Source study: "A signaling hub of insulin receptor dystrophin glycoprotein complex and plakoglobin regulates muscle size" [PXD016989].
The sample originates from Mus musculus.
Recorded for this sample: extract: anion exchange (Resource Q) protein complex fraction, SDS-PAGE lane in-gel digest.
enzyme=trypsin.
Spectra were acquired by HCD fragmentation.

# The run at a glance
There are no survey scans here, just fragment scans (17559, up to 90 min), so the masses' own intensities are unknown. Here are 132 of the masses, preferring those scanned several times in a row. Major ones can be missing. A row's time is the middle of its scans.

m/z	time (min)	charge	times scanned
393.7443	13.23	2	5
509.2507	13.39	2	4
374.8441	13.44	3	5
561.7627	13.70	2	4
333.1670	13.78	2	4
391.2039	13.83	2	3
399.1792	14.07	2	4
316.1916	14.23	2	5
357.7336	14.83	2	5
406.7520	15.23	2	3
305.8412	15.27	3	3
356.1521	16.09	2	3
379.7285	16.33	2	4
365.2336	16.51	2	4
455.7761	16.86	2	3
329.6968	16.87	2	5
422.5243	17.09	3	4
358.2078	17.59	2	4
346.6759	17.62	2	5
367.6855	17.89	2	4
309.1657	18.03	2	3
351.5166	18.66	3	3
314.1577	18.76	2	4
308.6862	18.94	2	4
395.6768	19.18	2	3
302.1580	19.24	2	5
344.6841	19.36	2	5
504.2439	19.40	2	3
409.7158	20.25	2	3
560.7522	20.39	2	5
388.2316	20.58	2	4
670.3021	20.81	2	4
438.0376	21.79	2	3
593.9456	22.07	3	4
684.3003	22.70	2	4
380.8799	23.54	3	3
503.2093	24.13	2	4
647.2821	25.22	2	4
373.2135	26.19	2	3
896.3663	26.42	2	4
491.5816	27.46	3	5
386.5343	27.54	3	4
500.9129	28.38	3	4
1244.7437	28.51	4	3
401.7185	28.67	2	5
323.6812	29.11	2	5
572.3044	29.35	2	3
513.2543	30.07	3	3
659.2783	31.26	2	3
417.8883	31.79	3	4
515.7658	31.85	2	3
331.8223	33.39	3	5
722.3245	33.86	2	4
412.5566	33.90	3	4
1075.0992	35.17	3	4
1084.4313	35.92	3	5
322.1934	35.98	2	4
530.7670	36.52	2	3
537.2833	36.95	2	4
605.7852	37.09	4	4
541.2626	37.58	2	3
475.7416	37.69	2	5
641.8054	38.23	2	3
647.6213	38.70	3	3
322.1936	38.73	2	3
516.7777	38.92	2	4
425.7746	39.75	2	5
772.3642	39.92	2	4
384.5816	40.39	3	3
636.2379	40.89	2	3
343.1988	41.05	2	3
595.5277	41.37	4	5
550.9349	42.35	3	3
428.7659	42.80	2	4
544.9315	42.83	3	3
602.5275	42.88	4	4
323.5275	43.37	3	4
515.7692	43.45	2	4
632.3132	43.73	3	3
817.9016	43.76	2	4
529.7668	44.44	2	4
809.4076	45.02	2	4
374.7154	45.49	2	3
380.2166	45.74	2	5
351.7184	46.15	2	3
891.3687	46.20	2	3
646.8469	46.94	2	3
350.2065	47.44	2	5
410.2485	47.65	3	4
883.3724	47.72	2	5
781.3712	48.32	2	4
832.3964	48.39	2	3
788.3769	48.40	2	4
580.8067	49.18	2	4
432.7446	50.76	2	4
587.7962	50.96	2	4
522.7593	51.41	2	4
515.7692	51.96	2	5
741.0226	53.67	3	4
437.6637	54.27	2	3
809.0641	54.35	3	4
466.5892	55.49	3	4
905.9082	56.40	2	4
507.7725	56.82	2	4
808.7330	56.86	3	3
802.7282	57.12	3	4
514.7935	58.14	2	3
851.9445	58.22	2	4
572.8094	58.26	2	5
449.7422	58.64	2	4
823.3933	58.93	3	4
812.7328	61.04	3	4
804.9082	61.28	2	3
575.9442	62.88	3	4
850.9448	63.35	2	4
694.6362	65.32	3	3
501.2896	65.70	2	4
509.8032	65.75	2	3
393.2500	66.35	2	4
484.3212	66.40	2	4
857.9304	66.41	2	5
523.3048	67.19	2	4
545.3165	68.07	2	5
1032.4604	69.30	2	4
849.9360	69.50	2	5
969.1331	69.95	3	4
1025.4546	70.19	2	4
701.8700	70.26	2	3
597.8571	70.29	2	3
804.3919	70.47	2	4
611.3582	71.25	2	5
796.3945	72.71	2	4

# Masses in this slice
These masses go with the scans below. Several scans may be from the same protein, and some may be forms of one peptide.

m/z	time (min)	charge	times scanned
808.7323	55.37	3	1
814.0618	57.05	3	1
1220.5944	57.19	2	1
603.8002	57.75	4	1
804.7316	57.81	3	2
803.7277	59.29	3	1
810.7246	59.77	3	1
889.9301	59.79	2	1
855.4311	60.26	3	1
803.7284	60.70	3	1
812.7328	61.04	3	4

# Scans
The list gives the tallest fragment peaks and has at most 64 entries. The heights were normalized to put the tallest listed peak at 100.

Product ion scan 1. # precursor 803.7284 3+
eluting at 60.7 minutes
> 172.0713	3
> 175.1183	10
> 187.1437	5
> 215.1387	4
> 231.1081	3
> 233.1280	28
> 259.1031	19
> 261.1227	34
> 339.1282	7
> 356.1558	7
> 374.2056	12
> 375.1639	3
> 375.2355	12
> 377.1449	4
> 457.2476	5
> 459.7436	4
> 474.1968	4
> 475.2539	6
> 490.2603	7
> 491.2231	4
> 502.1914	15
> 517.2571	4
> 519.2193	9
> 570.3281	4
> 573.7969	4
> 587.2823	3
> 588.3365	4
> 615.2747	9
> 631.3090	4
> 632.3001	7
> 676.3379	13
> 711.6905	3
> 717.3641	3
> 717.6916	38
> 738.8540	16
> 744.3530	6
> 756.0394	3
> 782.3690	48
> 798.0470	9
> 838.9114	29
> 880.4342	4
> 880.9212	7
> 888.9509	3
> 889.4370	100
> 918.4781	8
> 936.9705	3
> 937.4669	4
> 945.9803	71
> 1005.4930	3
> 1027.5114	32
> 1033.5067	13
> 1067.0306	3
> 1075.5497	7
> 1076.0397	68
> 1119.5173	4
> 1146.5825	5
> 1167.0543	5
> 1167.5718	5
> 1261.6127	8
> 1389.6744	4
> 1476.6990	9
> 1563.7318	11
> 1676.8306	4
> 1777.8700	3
Likeliest peptide: SGNPYITLSSQDIN(+0.98)NKWDTVR
How sure: 0.99
Other contenders: none
From: Alpha-actinin-3 (Actn3, O88990)
Fragment annotation:
175.1183  y1 +R
375.2355  y3 +TV
490.2603  y4 +D
676.3379  y5 +W
918.4781  y7 +NK
459.7436  y7^2
1033.5067  y8 +N(+0.98)
517.2571  y8^2
1146.5825  y9 +I
573.7969  y9^2
1261.6127  y10 +D
631.3090  y10^2
1389.6744  y11 +Q
1476.6990  y12 +S
738.8540  y12^2
1563.7318  y13 +S
782.3690  y13^2
1676.8306  y14 +L
838.9114  y14^2
1777.8700  y15 +T
889.4370  y15^2
945.9803  y16^2 +I
1027.5114  y17^2 +Y
1076.0397  y18^2 +P
717.6916  y18^3
259.1031  b3 +SGN
356.1558  b4 +P
519.2193  b5 +Y
632.3001  b6 +I
880.4342  y15-H2O^2
880.9212  y15-NH3^2
936.9705  y16-H2O^2
937.4669  y16-NH3^2
1067.0306  y18-H2O^2
339.1282  b4-NH3
502.1914  b5-NH3
615.2747  b6-NH3
231.1081  a3
491.2231  a5
798.0470  p-NH3^3
172.0713  GN internal
187.1437  IT-CO internal
215.1387  IT internal
233.1280  PY-CO internal
261.1227  PY internal
374.2056  PYI internal
375.1639  NPY internal
475.2539  PYIT internal
588.3365  PYITL internal

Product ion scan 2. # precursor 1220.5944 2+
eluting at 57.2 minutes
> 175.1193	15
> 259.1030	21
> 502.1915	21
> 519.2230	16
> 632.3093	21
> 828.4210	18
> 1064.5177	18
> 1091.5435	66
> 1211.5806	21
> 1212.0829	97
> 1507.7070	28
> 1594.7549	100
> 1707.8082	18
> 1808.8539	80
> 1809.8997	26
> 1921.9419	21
Likeliest peptide: SGNPYITLSSQDINNKW(+31.99)DTVR
How sure: 0.30
Other contenders: none of these [0.70]
From: Alpha-actinin-3 (Actn3, O88990), if the peptide is right
Fragment annotation:
175.1193  y1 +R
1064.5177  y8
1507.7070  y12
1594.7549  y13 +S
1707.8082  y14 +L
1808.8539  y15 +T
1921.9419  y16 +I
1091.5435  y18^2 +PY
259.1030  b3 +SGN
519.2230  b5 +PY
632.3093  b6 +I
502.1915  b5-NH3
828.4210  b8-H2O
1211.5806  p-H2O^2
1212.0829  p-NH3^2

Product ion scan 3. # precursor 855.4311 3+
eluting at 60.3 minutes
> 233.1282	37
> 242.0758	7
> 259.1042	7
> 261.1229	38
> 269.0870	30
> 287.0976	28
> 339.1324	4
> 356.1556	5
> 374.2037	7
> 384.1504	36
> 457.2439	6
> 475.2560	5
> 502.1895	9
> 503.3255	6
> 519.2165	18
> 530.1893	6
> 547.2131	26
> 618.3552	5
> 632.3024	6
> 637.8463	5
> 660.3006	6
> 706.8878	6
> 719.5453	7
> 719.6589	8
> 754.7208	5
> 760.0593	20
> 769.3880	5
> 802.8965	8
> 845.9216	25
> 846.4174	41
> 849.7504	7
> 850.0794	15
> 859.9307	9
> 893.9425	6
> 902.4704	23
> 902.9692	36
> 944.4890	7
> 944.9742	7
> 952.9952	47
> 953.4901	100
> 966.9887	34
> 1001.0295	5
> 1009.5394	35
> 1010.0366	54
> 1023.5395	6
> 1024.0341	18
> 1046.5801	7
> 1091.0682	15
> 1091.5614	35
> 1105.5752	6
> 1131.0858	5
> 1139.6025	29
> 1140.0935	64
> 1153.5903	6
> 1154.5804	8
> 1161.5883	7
Likeliest peptide: (+27.99)-SGNPYITLSSQDINNKWDTVRK
How sure: 0.30
Other contenders: S(+27.99)GNPYITLSSQDINNKWDTVRK [0.10]; none of these [0.60]
Localization is not certain.
From: Alpha-actinin-3 (Actn3, O88990), if the peptide is right
Fragment annotation (first sequence):
503.3255  y4
618.3552  y5 +D
1046.5801  y8 +NKW
845.9216  y14^2
902.4704  y15^2 +L
952.9952  y16^2 +T
1009.5394  y17^2 +I
1091.0682  y18^2 +Y
1139.6025  y19^2 +P
287.0976  b3 +(+27.99)-SGN
384.1504  b4 +P
547.2131  b5 +Y
660.3006  b6 +I
893.9425  y15-NH3^2
944.4890  y16-NH3^2
1001.0295  y17-NH3^2
1131.0858  y19-NH3^2
269.0870  b3-H2O
530.1893  b5-NH3
259.1042  a3
356.1556  a4
519.2165  a5
632.3024  a6
849.7504  p-NH3^3
475.2560  PYIT internal
846.4174  y14^2+i
850.0794  p-NH3^3+i
902.9692  y15^2+i
953.4901  y16^2+i
1010.0366  y17^2+i
1091.5614  y18^2+i

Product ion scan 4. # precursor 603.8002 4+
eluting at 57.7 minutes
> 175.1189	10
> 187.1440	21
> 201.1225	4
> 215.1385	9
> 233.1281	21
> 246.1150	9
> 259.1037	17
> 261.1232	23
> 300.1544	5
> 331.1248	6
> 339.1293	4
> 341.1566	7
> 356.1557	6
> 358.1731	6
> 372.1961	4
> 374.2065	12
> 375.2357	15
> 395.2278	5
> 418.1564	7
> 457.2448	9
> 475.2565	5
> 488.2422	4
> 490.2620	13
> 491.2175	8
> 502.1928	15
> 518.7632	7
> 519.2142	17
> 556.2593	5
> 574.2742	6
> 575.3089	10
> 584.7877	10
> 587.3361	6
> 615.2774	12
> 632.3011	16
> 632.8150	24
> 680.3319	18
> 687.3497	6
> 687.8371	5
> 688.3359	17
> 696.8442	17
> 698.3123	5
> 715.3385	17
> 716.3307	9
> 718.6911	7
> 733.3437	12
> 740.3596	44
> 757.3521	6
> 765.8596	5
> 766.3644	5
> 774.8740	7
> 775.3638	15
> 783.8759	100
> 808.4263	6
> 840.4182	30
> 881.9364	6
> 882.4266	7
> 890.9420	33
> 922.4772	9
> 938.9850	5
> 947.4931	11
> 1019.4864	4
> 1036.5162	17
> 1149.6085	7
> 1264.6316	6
Compared with scan 1, this peptide measures about 3.01 Da heavier. Recurring here: that scan's b3, b4, b5, b6, y1, y3 and y4. Shifted by that mass, divided by the ion's charge: that scan's y8 to 1036.5162, y8^2 to 518.7632, y9 to 1149.6085, y9^2 to 575.3089, y10 to 1264.6316.
Likeliest peptide: SGNPYITLSSQDINNKW(+3.99)DTVR
How sure: 0.90
Other contenders: none
From: Alpha-actinin-3 (Actn3, O88990)
Fragment annotation:
175.1189  y1 +R
375.2357  y3 +TV
490.2620  y4 +D
680.3319  y5 +W(+3.99)
808.4263  y6 +K
922.4772  y7 +N
1036.5162  y8 +N
518.7632  y8^2
1149.6085  y9 +I
575.3089  y9^2
1264.6316  y10 +D
632.8150  y10^2
696.8442  y11^2 +Q
740.3596  y12^2 +S
783.8759  y13^2 +S
840.4182  y14^2 +L
890.9420  y15^2 +T
947.4931  y16^2 +I
718.6911  y18^3 +PY
259.1037  b3 +SGN
356.1557  b4 +P
519.2142  b5 +Y
632.3011  b6 +I
733.3437  b7 +T
1019.4864  b18^2
687.8371  y11-H2O^2
688.3359  y11-NH3^2
774.8740  y13-H2O^2
775.3638  y13-NH3^2
881.9364  y15-H2O^2
882.4266  y15-NH3^2
938.9850  y16-NH3^2
339.1293  b4-NH3
502.1928  b5-NH3
615.2774  b6-NH3
715.3385  b7-H2O
716.3307  b7-NH3
187.1440  IT-CO internal
201.1225  LS internal
215.1385  IT internal
233.1281  PY-CO internal
261.1232  PY internal
331.1248  SQD internal
374.2065  PYI internal
418.1564  SSQD internal
475.2565  PYIT internal

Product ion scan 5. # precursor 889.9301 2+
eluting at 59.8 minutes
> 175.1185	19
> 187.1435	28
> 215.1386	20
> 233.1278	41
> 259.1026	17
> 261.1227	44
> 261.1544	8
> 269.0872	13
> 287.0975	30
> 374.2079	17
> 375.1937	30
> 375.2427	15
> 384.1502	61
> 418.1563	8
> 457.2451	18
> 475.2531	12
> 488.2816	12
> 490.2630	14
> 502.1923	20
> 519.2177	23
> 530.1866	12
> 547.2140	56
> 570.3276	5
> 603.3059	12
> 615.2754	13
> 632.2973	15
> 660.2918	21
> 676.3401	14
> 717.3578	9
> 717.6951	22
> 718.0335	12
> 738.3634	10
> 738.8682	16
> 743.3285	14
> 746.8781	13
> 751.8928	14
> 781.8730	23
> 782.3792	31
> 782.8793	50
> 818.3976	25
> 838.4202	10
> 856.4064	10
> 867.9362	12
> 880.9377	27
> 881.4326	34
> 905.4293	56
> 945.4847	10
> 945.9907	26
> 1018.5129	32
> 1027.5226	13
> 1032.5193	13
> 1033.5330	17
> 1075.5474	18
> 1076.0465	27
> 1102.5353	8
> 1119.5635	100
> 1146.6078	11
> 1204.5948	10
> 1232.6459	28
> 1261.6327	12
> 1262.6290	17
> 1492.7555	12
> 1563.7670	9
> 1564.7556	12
Likeliest peptide: (+27.99)-SGNPYITLSSQDINNK
How sure: 0.70
Other contenders: S(+27.99)GNPYITLSSQDINNK [0.15]; none of these [0.15]
Localization is not certain.
From: Alpha-actinin-3 (Actn3, O88990)
Fragment annotation (first sequence):
261.1544  y2 +NK
375.1937  y3 +N
488.2816  y4 +I
603.3059  y5 +D
818.3976  y7 +SQ
905.4293  y8 +S
1018.5129  y9 +L
1119.5635  y10 +T
1232.6459  y11 +I
1492.7555  y13 +PY
746.8781  y13^2
287.0975  b3 +(+27.99)-SGN
384.1502  b4 +P
547.2140  b5 +Y
660.2918  b6 +I
1102.5353  y10-NH3
738.3634  y13-NH3^2
269.0872  b3-H2O
530.1866  b5-NH3
743.3285  b7-H2O
259.1026  a3
519.2177  a5
632.2973  a6
187.1435  IT-CO internal
215.1386  IT internal
233.1278  PY-CO internal
261.1227  PY internal
374.2079  PYI internal
418.1563  SSQD internal
475.2531  PYIT internal
738.8682  y13-NH3^2+i

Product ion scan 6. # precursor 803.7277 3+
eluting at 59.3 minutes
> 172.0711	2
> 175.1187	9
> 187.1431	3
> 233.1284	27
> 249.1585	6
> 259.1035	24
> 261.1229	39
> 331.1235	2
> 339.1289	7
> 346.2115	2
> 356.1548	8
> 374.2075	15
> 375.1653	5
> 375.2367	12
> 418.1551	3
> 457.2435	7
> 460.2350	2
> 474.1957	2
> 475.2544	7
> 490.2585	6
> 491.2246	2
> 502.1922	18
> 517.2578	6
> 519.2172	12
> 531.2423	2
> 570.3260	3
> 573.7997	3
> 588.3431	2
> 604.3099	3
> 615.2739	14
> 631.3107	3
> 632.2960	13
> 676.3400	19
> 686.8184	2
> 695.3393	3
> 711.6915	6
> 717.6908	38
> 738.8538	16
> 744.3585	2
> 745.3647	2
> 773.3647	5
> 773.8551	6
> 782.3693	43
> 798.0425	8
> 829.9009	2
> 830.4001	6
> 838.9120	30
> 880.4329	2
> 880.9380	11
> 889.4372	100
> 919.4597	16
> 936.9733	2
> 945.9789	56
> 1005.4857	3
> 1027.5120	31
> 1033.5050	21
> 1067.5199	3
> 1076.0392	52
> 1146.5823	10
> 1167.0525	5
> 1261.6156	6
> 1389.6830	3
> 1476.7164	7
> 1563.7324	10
The same precursor as scan 1. A modification may sit on another residue here, which would move the fragments between the two sites. Shared peaks include that scan's y13, y13^2, y14^2, y15^2, y16^2, y17^2, y18^2 and y18^3.
Likeliest peptide: SGNPYITLSSQDINN(+0.98)KWDTVR
How sure: 0.99
Other contenders: none
From: Alpha-actinin-3 (Actn3, O88990)
Fragment annotation:
175.1187  y1 +R
375.2367  y3 +TV
490.2585  y4 +D
676.3400  y5 +W
919.4597  y7 +N(+0.98)K
460.2350  y7^2
1033.5050  y8 +N
517.2578  y8^2
1146.5823  y9 +I
573.7997  y9^2
1261.6156  y10 +D
631.3107  y10^2
1389.6830  y11 +Q
695.3393  y11^2
1476.7164  y12 +S
738.8538  y12^2
1563.7324  y13 +S
782.3693  y13^2
838.9120  y14^2 +L
889.4372  y15^2 +T
945.9789  y16^2 +I
1027.5120  y17^2 +Y
1076.0392  y18^2 +P
717.6908  y18^3
259.1035  b3 +SGN
356.1548  b4 +P
519.2172  b5 +Y
632.2960  b6 +I
686.8184  y11-NH3^2
773.3647  y13-H2O^2
773.8551  y13-NH3^2
829.9009  y14-H2O^2
830.4001  y14-NH3^2
880.4329  y15-H2O^2
936.9733  y16-H2O^2
1067.5199  y18-NH3^2
339.1289  b4-NH3
502.1922  b5-NH3
615.2739  b6-NH3
491.2246  a5
604.3099  a6
798.0425  p-NH3^3
172.0711  GN internal
233.1284  PY-CO internal
261.1229  PY internal
331.1235  SQD internal
374.2075  PYI internal
375.1653  NPY internal
418.1551  SSQD internal
475.2544  PYIT internal

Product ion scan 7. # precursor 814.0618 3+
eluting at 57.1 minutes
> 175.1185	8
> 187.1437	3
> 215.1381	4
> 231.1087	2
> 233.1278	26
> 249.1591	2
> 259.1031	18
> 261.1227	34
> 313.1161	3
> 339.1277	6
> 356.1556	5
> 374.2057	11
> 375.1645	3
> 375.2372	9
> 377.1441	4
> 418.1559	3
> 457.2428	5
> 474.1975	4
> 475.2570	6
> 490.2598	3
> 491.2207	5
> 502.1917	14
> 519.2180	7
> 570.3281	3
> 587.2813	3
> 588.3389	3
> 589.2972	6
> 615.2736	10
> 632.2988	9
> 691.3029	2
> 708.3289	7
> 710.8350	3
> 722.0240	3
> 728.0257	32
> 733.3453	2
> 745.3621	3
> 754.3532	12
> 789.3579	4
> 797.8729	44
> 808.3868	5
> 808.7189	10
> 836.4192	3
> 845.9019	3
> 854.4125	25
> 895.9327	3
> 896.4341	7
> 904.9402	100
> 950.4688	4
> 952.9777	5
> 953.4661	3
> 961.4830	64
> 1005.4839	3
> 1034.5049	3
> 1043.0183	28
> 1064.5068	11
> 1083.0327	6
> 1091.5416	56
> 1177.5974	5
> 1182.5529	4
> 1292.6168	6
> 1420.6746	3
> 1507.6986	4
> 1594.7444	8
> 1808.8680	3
Relative to scan 4, the neutral mass is about 27.99 Da heavier. The peaks in common include scan 4's b3, b4, b5, b6, b7, y1, y3 and y4. Shifted by that mass: scan 4's y5 to 708.3289, y6 to 836.4192, y7 to 950.4688, y8 to 1064.5068, y9 to 1177.5974.
Likeliest peptide: SGNPYITLSSQDINNKW(+31.99)DTVR
How sure: 0.90
Other contenders: none
From: Alpha-actinin-3 (Actn3, O88990)
Fragment annotation:
175.1185  y1 +R
375.2372  y3 +TV
490.2598  y4 +D
708.3289  y5 +W(+31.99)
836.4192  y6 +K
950.4688  y7 +N
1064.5068  y8 +N
1177.5974  y9 +I
589.2972  y9^2
1292.6168  y10 +D
1420.6746  y11 +Q
710.8350  y11^2
1507.6986  y12 +S
754.3532  y12^2
1594.7444  y13 +S
797.8729  y13^2
854.4125  y14^2 +L
1808.8680  y15 +T
904.9402  y15^2
961.4830  y16^2 +I
1043.0183  y17^2 +Y
1091.5416  y18^2 +P
728.0257  y18^3
259.1031  b3 +SGN
356.1556  b4 +P
519.2180  b5 +Y
632.2988  b6 +I
733.3453  b7 +T
691.3029  y5-NH3
745.3621  y12-H2O^2
789.3579  y13-NH3^2
845.9019  y14-NH3^2
895.9327  y15-H2O^2
896.4341  y15-NH3^2
952.9777  y16-NH3^2
1034.5049  y17-NH3^2
1083.0327  y18-NH3^2
339.1277  b4-NH3
502.1917  b5-NH3
615.2736  b6-NH3
231.1087  a3
491.2207  a5
808.3868  p-NH3^3
187.1437  IT-CO internal
215.1381  IT internal
233.1278  PY-CO internal
261.1227  PY internal
374.2057  PYI internal
375.1645  NPY internal
418.1559  SSQD internal
588.3389  PYITL internal
808.7189  p-NH3^3+i

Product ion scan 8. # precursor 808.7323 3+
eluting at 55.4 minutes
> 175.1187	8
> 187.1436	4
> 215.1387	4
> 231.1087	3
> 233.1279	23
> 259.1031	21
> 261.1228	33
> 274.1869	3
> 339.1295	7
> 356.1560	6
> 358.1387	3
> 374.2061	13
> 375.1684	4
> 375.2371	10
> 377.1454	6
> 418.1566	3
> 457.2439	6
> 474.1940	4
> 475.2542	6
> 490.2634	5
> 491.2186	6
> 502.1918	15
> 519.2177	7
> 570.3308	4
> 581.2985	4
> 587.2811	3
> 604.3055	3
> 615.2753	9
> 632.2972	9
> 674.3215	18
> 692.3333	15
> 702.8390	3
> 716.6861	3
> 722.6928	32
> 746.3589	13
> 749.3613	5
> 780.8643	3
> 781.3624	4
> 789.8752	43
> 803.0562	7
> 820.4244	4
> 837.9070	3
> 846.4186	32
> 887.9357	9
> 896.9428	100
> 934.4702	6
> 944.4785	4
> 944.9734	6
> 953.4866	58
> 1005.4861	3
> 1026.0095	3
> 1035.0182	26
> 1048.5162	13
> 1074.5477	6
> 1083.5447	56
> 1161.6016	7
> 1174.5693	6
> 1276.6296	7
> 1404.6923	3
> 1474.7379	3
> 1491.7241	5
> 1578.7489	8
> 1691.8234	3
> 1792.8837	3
Relative to scan 4, this peptide measures about 12.00 Da heavier. Shared peaks include that scan's b3, b4, b5, b6, y1, y3 and y4. Shifted by that mass: scan 4's y5 to 692.3333, y6 to 820.4244, y7 to 934.4702, y8 to 1048.5162, y9 to 1161.6016.
Likeliest peptide: SGNPYITLSSQDINNKW(+15.99)DTVR
How sure: 0.90
Other contenders: none
From: Alpha-actinin-3 (Actn3, O88990)
Fragment annotation:
175.1187  y1 +R
274.1869  y2 +V
375.2371  y3 +T
490.2634  y4 +D
692.3333  y5 +W(+15.99)
820.4244  y6 +K
934.4702  y7 +N
1048.5162  y8 +N
1161.6016  y9 +I
581.2985  y9^2
1276.6296  y10 +D
1404.6923  y11 +Q
702.8390  y11^2
1491.7241  y12 +S
746.3589  y12^2
1578.7489  y13 +S
789.8752  y13^2
1691.8234  y14 +L
846.4186  y14^2
1792.8837  y15 +T
896.9428  y15^2
953.4866  y16^2 +I
1035.0182  y17^2 +Y
1083.5447  y18^2 +P
722.6928  y18^3
259.1031  b3 +SGN
356.1560  b4 +P
519.2177  b5 +Y
632.2972  b6 +I
674.3215  y5-H2O
780.8643  y13-H2O^2
781.3624  y13-NH3^2
837.9070  y14-NH3^2
887.9357  y15-H2O^2
944.4785  y16-H2O^2
944.9734  y16-NH3^2
1026.0095  y17-H2O^2
1074.5477  y18-H2O^2
339.1295  b4-NH3
502.1918  b5-NH3
615.2753  b6-NH3
231.1087  a3
604.3055  a6
803.0562  p-NH3^3
187.1436  IT-CO internal
215.1387  IT internal
233.1279  PY-CO internal
261.1228  PY internal
374.2061  PYI internal
375.1684  NPY internal
418.1566  SSQD internal
475.2542  PYIT internal

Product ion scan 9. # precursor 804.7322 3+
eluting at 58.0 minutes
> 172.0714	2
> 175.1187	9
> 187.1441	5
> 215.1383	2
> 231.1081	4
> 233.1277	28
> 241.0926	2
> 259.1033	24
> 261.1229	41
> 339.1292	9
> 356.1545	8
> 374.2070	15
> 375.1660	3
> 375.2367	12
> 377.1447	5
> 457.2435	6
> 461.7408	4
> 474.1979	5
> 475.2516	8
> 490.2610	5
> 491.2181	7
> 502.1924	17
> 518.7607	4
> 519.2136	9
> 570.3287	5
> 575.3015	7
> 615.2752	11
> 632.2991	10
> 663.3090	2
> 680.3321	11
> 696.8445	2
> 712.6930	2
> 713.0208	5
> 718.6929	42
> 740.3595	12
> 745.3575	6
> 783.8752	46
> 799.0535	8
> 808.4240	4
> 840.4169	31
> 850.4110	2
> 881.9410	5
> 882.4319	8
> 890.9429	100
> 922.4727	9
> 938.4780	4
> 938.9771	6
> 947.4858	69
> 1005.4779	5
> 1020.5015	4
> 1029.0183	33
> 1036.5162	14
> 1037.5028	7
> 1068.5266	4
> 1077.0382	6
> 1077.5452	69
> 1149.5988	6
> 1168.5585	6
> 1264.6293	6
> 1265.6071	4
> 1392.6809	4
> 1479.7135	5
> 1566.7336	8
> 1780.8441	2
Same neutral mass as scan 4, in a different charge state and at about the same time. The peaks in common include scan 4's y10, y11^2, y12^2, y13^2, y14^2, y15^2, y16^2 and y18^3.
Likeliest peptide: SGNPYITLSSQDINNKW(+3.99)DTVR
How sure: 0.90
Other contenders: none
From: Alpha-actinin-3 (Actn3, O88990)
Fragment annotation:
175.1187  y1 +R
375.2367  y3 +TV
490.2610  y4 +D
680.3321  y5 +W(+3.99)
808.4240  y6 +K
922.4727  y7 +N
461.7408  y7^2
1036.5162  y8 +N
518.7607  y8^2
1149.5988  y9 +I
575.3015  y9^2
1264.6293  y10 +D
1392.6809  y11 +Q
696.8445  y11^2
1479.7135  y12 +S
740.3595  y12^2
1566.7336  y13 +S
783.8752  y13^2
840.4169  y14^2 +L
890.9429  y15^2 +T
947.4858  y16^2 +I
1029.0183  y17^2 +Y
1077.5452  y18^2 +P
718.6929  y18^3
259.1033  b3 +SGN
356.1545  b4 +P
519.2136  b5 +Y
632.2991  b6 +I
1020.5015  b10
663.3090  y5-NH3
881.9410  y15-H2O^2
882.4319  y15-NH3^2
938.4780  y16-H2O^2
938.9771  y16-NH3^2
1068.5266  y18-H2O^2
241.0926  b3-H2O
339.1292  b4-NH3
502.1924  b5-NH3
615.2752  b6-NH3
231.1081  a3
799.0535  p-NH3^3
172.0714  GN internal
187.1441  IT-CO internal
215.1383  IT internal
233.1277  PY-CO internal
261.1229  PY internal
374.2070  PYI internal
375.1660  NPY internal
475.2516  PYIT internal

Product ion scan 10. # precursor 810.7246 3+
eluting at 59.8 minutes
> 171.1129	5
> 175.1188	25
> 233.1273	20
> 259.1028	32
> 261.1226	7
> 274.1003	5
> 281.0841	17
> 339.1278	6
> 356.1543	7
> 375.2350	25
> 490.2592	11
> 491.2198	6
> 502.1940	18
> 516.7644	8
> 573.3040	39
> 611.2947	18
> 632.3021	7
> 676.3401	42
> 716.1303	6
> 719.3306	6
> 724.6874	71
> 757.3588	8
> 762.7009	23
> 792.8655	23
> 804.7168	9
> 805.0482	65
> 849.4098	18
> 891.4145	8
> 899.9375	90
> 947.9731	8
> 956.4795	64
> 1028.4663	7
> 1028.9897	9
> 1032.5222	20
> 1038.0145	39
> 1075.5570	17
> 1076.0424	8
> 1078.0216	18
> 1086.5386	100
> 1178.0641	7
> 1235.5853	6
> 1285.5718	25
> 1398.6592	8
Against scan 8, this peptide measures about 5.98 Da heavier. Shared peaks include that scan's b3, b4, b6, y1, y3 and y4. Shifted by that mass, divided by the ion's charge: scan 8's y13^2 to 792.8655, y14^2 to 849.4098, y15^2 to 899.9375, y16^2 to 956.4795, y17^2 to 1038.0145.
Likeliest peptide: SGNPYITLSSQDINNKWDTVR with a sodium ion in place of a proton (+21.982 Da) (unlocalised)
How sure: 0.90
Other contenders: none
From: Alpha-actinin-3 (Actn3, O88990)
Fragment annotation:
175.1188  y1 +R
375.2350  y3 +TV
490.2592  y4 +D
676.3401  y5 +W
1032.5222  y8 +NNK
516.7644  y8^2
573.3040  y9^2 +I
792.8655  y13^2
849.4098  y14^2 +L
899.9375  y15^2 +T
956.4795  y16^2 +I
1038.0145  y17^2 +Y
1086.5386  y18^2 +P
259.1028  b3 +SGN
356.1543  b4 +P
632.3021  b6 +YI
1285.5718  b12
1398.6592  b13 +I
1028.4663  b18^2
891.4145  y15-NH3^2
947.9731  y16-NH3^2
1078.0216  y18-NH3^2
339.1278  b4-NH3
502.1940  b5-NH3
804.7168  p-H2O^3
805.0482  p-NH3^3
233.1273  PY-CO internal
261.1226  PY internal

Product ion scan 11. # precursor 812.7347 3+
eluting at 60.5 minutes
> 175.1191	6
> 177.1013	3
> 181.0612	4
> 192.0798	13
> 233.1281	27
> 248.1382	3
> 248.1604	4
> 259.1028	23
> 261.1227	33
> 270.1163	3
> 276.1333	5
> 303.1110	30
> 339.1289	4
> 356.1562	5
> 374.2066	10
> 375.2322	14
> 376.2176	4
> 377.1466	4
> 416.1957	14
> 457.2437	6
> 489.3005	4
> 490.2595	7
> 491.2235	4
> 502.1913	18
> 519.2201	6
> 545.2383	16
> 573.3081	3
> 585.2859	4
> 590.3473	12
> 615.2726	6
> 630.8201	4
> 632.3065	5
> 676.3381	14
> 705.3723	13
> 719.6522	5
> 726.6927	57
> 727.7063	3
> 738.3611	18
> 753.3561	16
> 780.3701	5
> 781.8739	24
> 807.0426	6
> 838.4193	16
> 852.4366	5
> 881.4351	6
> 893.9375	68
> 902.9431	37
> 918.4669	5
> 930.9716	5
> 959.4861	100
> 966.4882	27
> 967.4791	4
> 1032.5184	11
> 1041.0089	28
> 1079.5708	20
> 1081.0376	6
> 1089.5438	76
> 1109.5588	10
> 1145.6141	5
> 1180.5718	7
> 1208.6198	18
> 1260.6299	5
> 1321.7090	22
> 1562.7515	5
Compared with scan 7, this peptide measures about 3.98 Da lighter. Shared peaks include that scan's b3, b4, b5, b6, y1, y3 and y4. Moved by the same mass, divided by the ion's charge: that scan's y15^2 to 902.9431, y16^2 to 959.4861, y17^2 to 1041.0089, y18^2 to 1089.5438, y18^3 to 726.6927.
Likeliest peptide: SGNPYIT(+27.99)LSSQDINNKWDTVR
How sure: 0.90
Other contenders: none
From: Alpha-actinin-3 (Actn3, O88990)
Fragment annotation:
175.1191  y1 +R
375.2322  y3 +TV
490.2595  y4 +D
676.3381  y5 +W
918.4669  y7 +NK
1032.5184  y8 +N
1145.6141  y9 +I
573.3081  y9^2
1260.6299  y10 +D
630.8201  y10^2
738.3611  y12^2 +SQ
1562.7515  y13 +S
781.8739  y13^2
838.4193  y14^2 +L
902.9431  y15^2 +T(+27.99)
959.4861  y16^2 +I
1041.0089  y17^2 +Y
1089.5438  y18^2 +P
726.6927  y18^3
259.1028  b3 +SGN
356.1562  b4 +P
519.2201  b5 +Y
632.3065  b6 +I
893.9375  y15-H2O^2
1081.0376  y18-NH3^2
339.1289  b4-NH3
502.1913  b5-NH3
615.2726  b6-NH3
491.2235  a5
807.0426  p-NH3^3
233.1281  PY-CO internal
261.1227  PY internal
374.2066  PYI internal

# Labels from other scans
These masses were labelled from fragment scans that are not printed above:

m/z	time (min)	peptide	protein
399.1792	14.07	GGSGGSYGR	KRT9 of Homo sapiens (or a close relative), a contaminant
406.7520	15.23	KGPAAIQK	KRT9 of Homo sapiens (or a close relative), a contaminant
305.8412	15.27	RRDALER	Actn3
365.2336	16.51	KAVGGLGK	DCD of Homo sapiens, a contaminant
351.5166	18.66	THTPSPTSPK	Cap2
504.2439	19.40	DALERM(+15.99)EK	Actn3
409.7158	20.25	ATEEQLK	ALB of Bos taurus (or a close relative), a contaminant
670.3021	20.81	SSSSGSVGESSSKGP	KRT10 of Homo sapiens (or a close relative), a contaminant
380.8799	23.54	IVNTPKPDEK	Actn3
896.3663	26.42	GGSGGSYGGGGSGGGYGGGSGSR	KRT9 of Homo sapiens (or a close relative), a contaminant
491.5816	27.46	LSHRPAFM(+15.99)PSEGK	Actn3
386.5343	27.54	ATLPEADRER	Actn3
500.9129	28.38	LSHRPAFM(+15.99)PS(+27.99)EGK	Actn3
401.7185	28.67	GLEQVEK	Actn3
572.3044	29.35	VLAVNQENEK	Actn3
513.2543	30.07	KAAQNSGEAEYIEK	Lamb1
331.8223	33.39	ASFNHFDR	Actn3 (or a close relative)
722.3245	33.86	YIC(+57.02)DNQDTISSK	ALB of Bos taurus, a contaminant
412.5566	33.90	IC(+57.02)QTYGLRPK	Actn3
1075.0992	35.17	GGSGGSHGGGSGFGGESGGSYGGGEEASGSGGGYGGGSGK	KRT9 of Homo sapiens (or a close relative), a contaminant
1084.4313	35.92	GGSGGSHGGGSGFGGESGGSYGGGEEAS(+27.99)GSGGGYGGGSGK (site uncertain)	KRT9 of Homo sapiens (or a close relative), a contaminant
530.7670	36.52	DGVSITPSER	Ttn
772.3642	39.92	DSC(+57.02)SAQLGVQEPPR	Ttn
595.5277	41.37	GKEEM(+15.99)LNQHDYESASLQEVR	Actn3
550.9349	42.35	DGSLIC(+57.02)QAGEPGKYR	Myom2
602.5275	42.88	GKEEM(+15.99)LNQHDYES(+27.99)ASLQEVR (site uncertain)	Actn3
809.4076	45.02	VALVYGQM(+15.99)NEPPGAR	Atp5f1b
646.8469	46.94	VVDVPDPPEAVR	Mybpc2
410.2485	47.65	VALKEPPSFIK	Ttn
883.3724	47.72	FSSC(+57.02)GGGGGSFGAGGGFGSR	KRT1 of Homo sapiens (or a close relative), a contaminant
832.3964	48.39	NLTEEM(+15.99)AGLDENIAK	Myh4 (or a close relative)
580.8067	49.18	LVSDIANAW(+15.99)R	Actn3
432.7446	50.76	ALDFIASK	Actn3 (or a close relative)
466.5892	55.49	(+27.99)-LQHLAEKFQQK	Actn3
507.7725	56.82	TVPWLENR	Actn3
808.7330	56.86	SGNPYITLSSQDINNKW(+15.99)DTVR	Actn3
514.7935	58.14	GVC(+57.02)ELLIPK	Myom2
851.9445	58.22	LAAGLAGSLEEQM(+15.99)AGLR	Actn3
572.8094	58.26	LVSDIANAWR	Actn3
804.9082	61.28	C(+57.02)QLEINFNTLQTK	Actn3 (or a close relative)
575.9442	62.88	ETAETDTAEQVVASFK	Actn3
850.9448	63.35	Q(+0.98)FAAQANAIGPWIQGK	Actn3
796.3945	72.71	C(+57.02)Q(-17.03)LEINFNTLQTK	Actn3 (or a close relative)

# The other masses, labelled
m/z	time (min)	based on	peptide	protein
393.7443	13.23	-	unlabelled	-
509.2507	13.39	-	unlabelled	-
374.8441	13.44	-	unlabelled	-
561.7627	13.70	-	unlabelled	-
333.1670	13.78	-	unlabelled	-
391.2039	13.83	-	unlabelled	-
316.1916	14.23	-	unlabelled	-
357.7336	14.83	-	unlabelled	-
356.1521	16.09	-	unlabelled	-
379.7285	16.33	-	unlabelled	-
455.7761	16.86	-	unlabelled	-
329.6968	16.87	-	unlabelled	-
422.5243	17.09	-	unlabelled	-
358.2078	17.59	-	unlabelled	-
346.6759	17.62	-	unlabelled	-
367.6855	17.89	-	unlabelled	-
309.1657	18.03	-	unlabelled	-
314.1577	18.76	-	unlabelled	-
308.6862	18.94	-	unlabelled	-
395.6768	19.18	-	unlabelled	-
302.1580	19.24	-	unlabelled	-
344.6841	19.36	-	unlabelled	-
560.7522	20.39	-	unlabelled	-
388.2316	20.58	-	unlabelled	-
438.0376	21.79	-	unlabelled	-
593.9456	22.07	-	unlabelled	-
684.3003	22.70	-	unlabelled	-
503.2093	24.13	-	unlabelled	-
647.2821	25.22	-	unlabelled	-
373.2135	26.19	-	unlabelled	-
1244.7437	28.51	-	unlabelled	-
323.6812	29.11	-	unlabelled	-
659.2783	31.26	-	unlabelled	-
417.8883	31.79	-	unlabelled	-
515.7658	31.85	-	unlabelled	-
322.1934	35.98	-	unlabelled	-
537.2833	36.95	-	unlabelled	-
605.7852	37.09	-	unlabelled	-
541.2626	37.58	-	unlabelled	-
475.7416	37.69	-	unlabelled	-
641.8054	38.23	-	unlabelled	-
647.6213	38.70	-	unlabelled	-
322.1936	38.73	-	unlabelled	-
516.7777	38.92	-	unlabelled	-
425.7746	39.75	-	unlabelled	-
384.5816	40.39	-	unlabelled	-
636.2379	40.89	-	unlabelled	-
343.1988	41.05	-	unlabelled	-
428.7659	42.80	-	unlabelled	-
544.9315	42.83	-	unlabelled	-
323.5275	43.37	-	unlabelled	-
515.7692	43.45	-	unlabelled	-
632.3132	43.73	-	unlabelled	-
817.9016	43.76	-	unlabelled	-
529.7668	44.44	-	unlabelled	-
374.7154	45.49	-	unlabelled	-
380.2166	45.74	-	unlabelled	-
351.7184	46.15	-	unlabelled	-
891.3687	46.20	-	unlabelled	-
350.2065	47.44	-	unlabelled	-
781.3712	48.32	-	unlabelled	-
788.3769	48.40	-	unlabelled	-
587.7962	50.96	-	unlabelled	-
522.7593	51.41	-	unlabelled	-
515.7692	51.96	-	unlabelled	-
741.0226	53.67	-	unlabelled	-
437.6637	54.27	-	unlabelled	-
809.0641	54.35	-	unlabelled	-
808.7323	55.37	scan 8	SGNPYITLSSQDINNKW(+15.99)DTVR	Actn3
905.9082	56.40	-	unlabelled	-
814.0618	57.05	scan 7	SGNPYITLSSQDINNKW(+31.99)DTVR	Actn3
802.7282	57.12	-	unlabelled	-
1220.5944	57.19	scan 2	SGNPYITLSSQDINNKW(+31.99)DTVR (only a guess)	Actn3, if the peptide is right
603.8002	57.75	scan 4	SGNPYITLSSQDINNKW(+3.99)DTVR	Actn3
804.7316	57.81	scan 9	SGNPYITLSSQDINNKW(+3.99)DTVR	Actn3
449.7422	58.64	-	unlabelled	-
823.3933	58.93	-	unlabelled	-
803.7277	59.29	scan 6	SGNPYITLSSQDINN(+0.98)KWDTVR	Actn3
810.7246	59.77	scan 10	SGNPYITLSSQDINNKWDTVR with a sodium ion in place of a proton (+21.982 Da); the site is not settled	Actn3
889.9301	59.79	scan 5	(+27.99)-SGNPYITLSSQDINNK (site uncertain)	Actn3
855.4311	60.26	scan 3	(+27.99)-SGNPYITLSSQDINNKWDTVRK (only a guess)	Actn3, if the peptide is right
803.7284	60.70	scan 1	SGNPYITLSSQDIN(+0.98)NKWDTVR	Actn3
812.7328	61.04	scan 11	SGNPYIT(+27.99)LSSQDINNKWDTVR	Actn3
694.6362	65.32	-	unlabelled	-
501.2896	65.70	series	probably an ethoxylated polymer, one of a series 44.026 Da apart in neutral mass	-
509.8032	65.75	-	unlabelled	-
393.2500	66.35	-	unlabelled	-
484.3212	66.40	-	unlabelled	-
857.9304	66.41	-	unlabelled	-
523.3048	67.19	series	probably an ethoxylated polymer, one of a series 44.026 Da apart in neutral mass	-
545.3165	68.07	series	probably an ethoxylated polymer, one of a series 44.026 Da apart in neutral mass	-
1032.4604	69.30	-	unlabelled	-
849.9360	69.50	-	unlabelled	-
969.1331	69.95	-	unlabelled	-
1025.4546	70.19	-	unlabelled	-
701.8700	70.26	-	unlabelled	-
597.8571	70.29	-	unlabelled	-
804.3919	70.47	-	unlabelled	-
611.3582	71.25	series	probably an ethoxylated polymer, one of a series 44.026 Da apart in neutral mass	-

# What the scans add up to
- Scans 1, 4, 5, 6, 7, 8, 9, 10 and 11: 2 peptides of Alpha-actinin-3 (Actn3, O88990). These scans cover residues 601-621 of its 900 residues. Scans 2 and 3 may belong here too.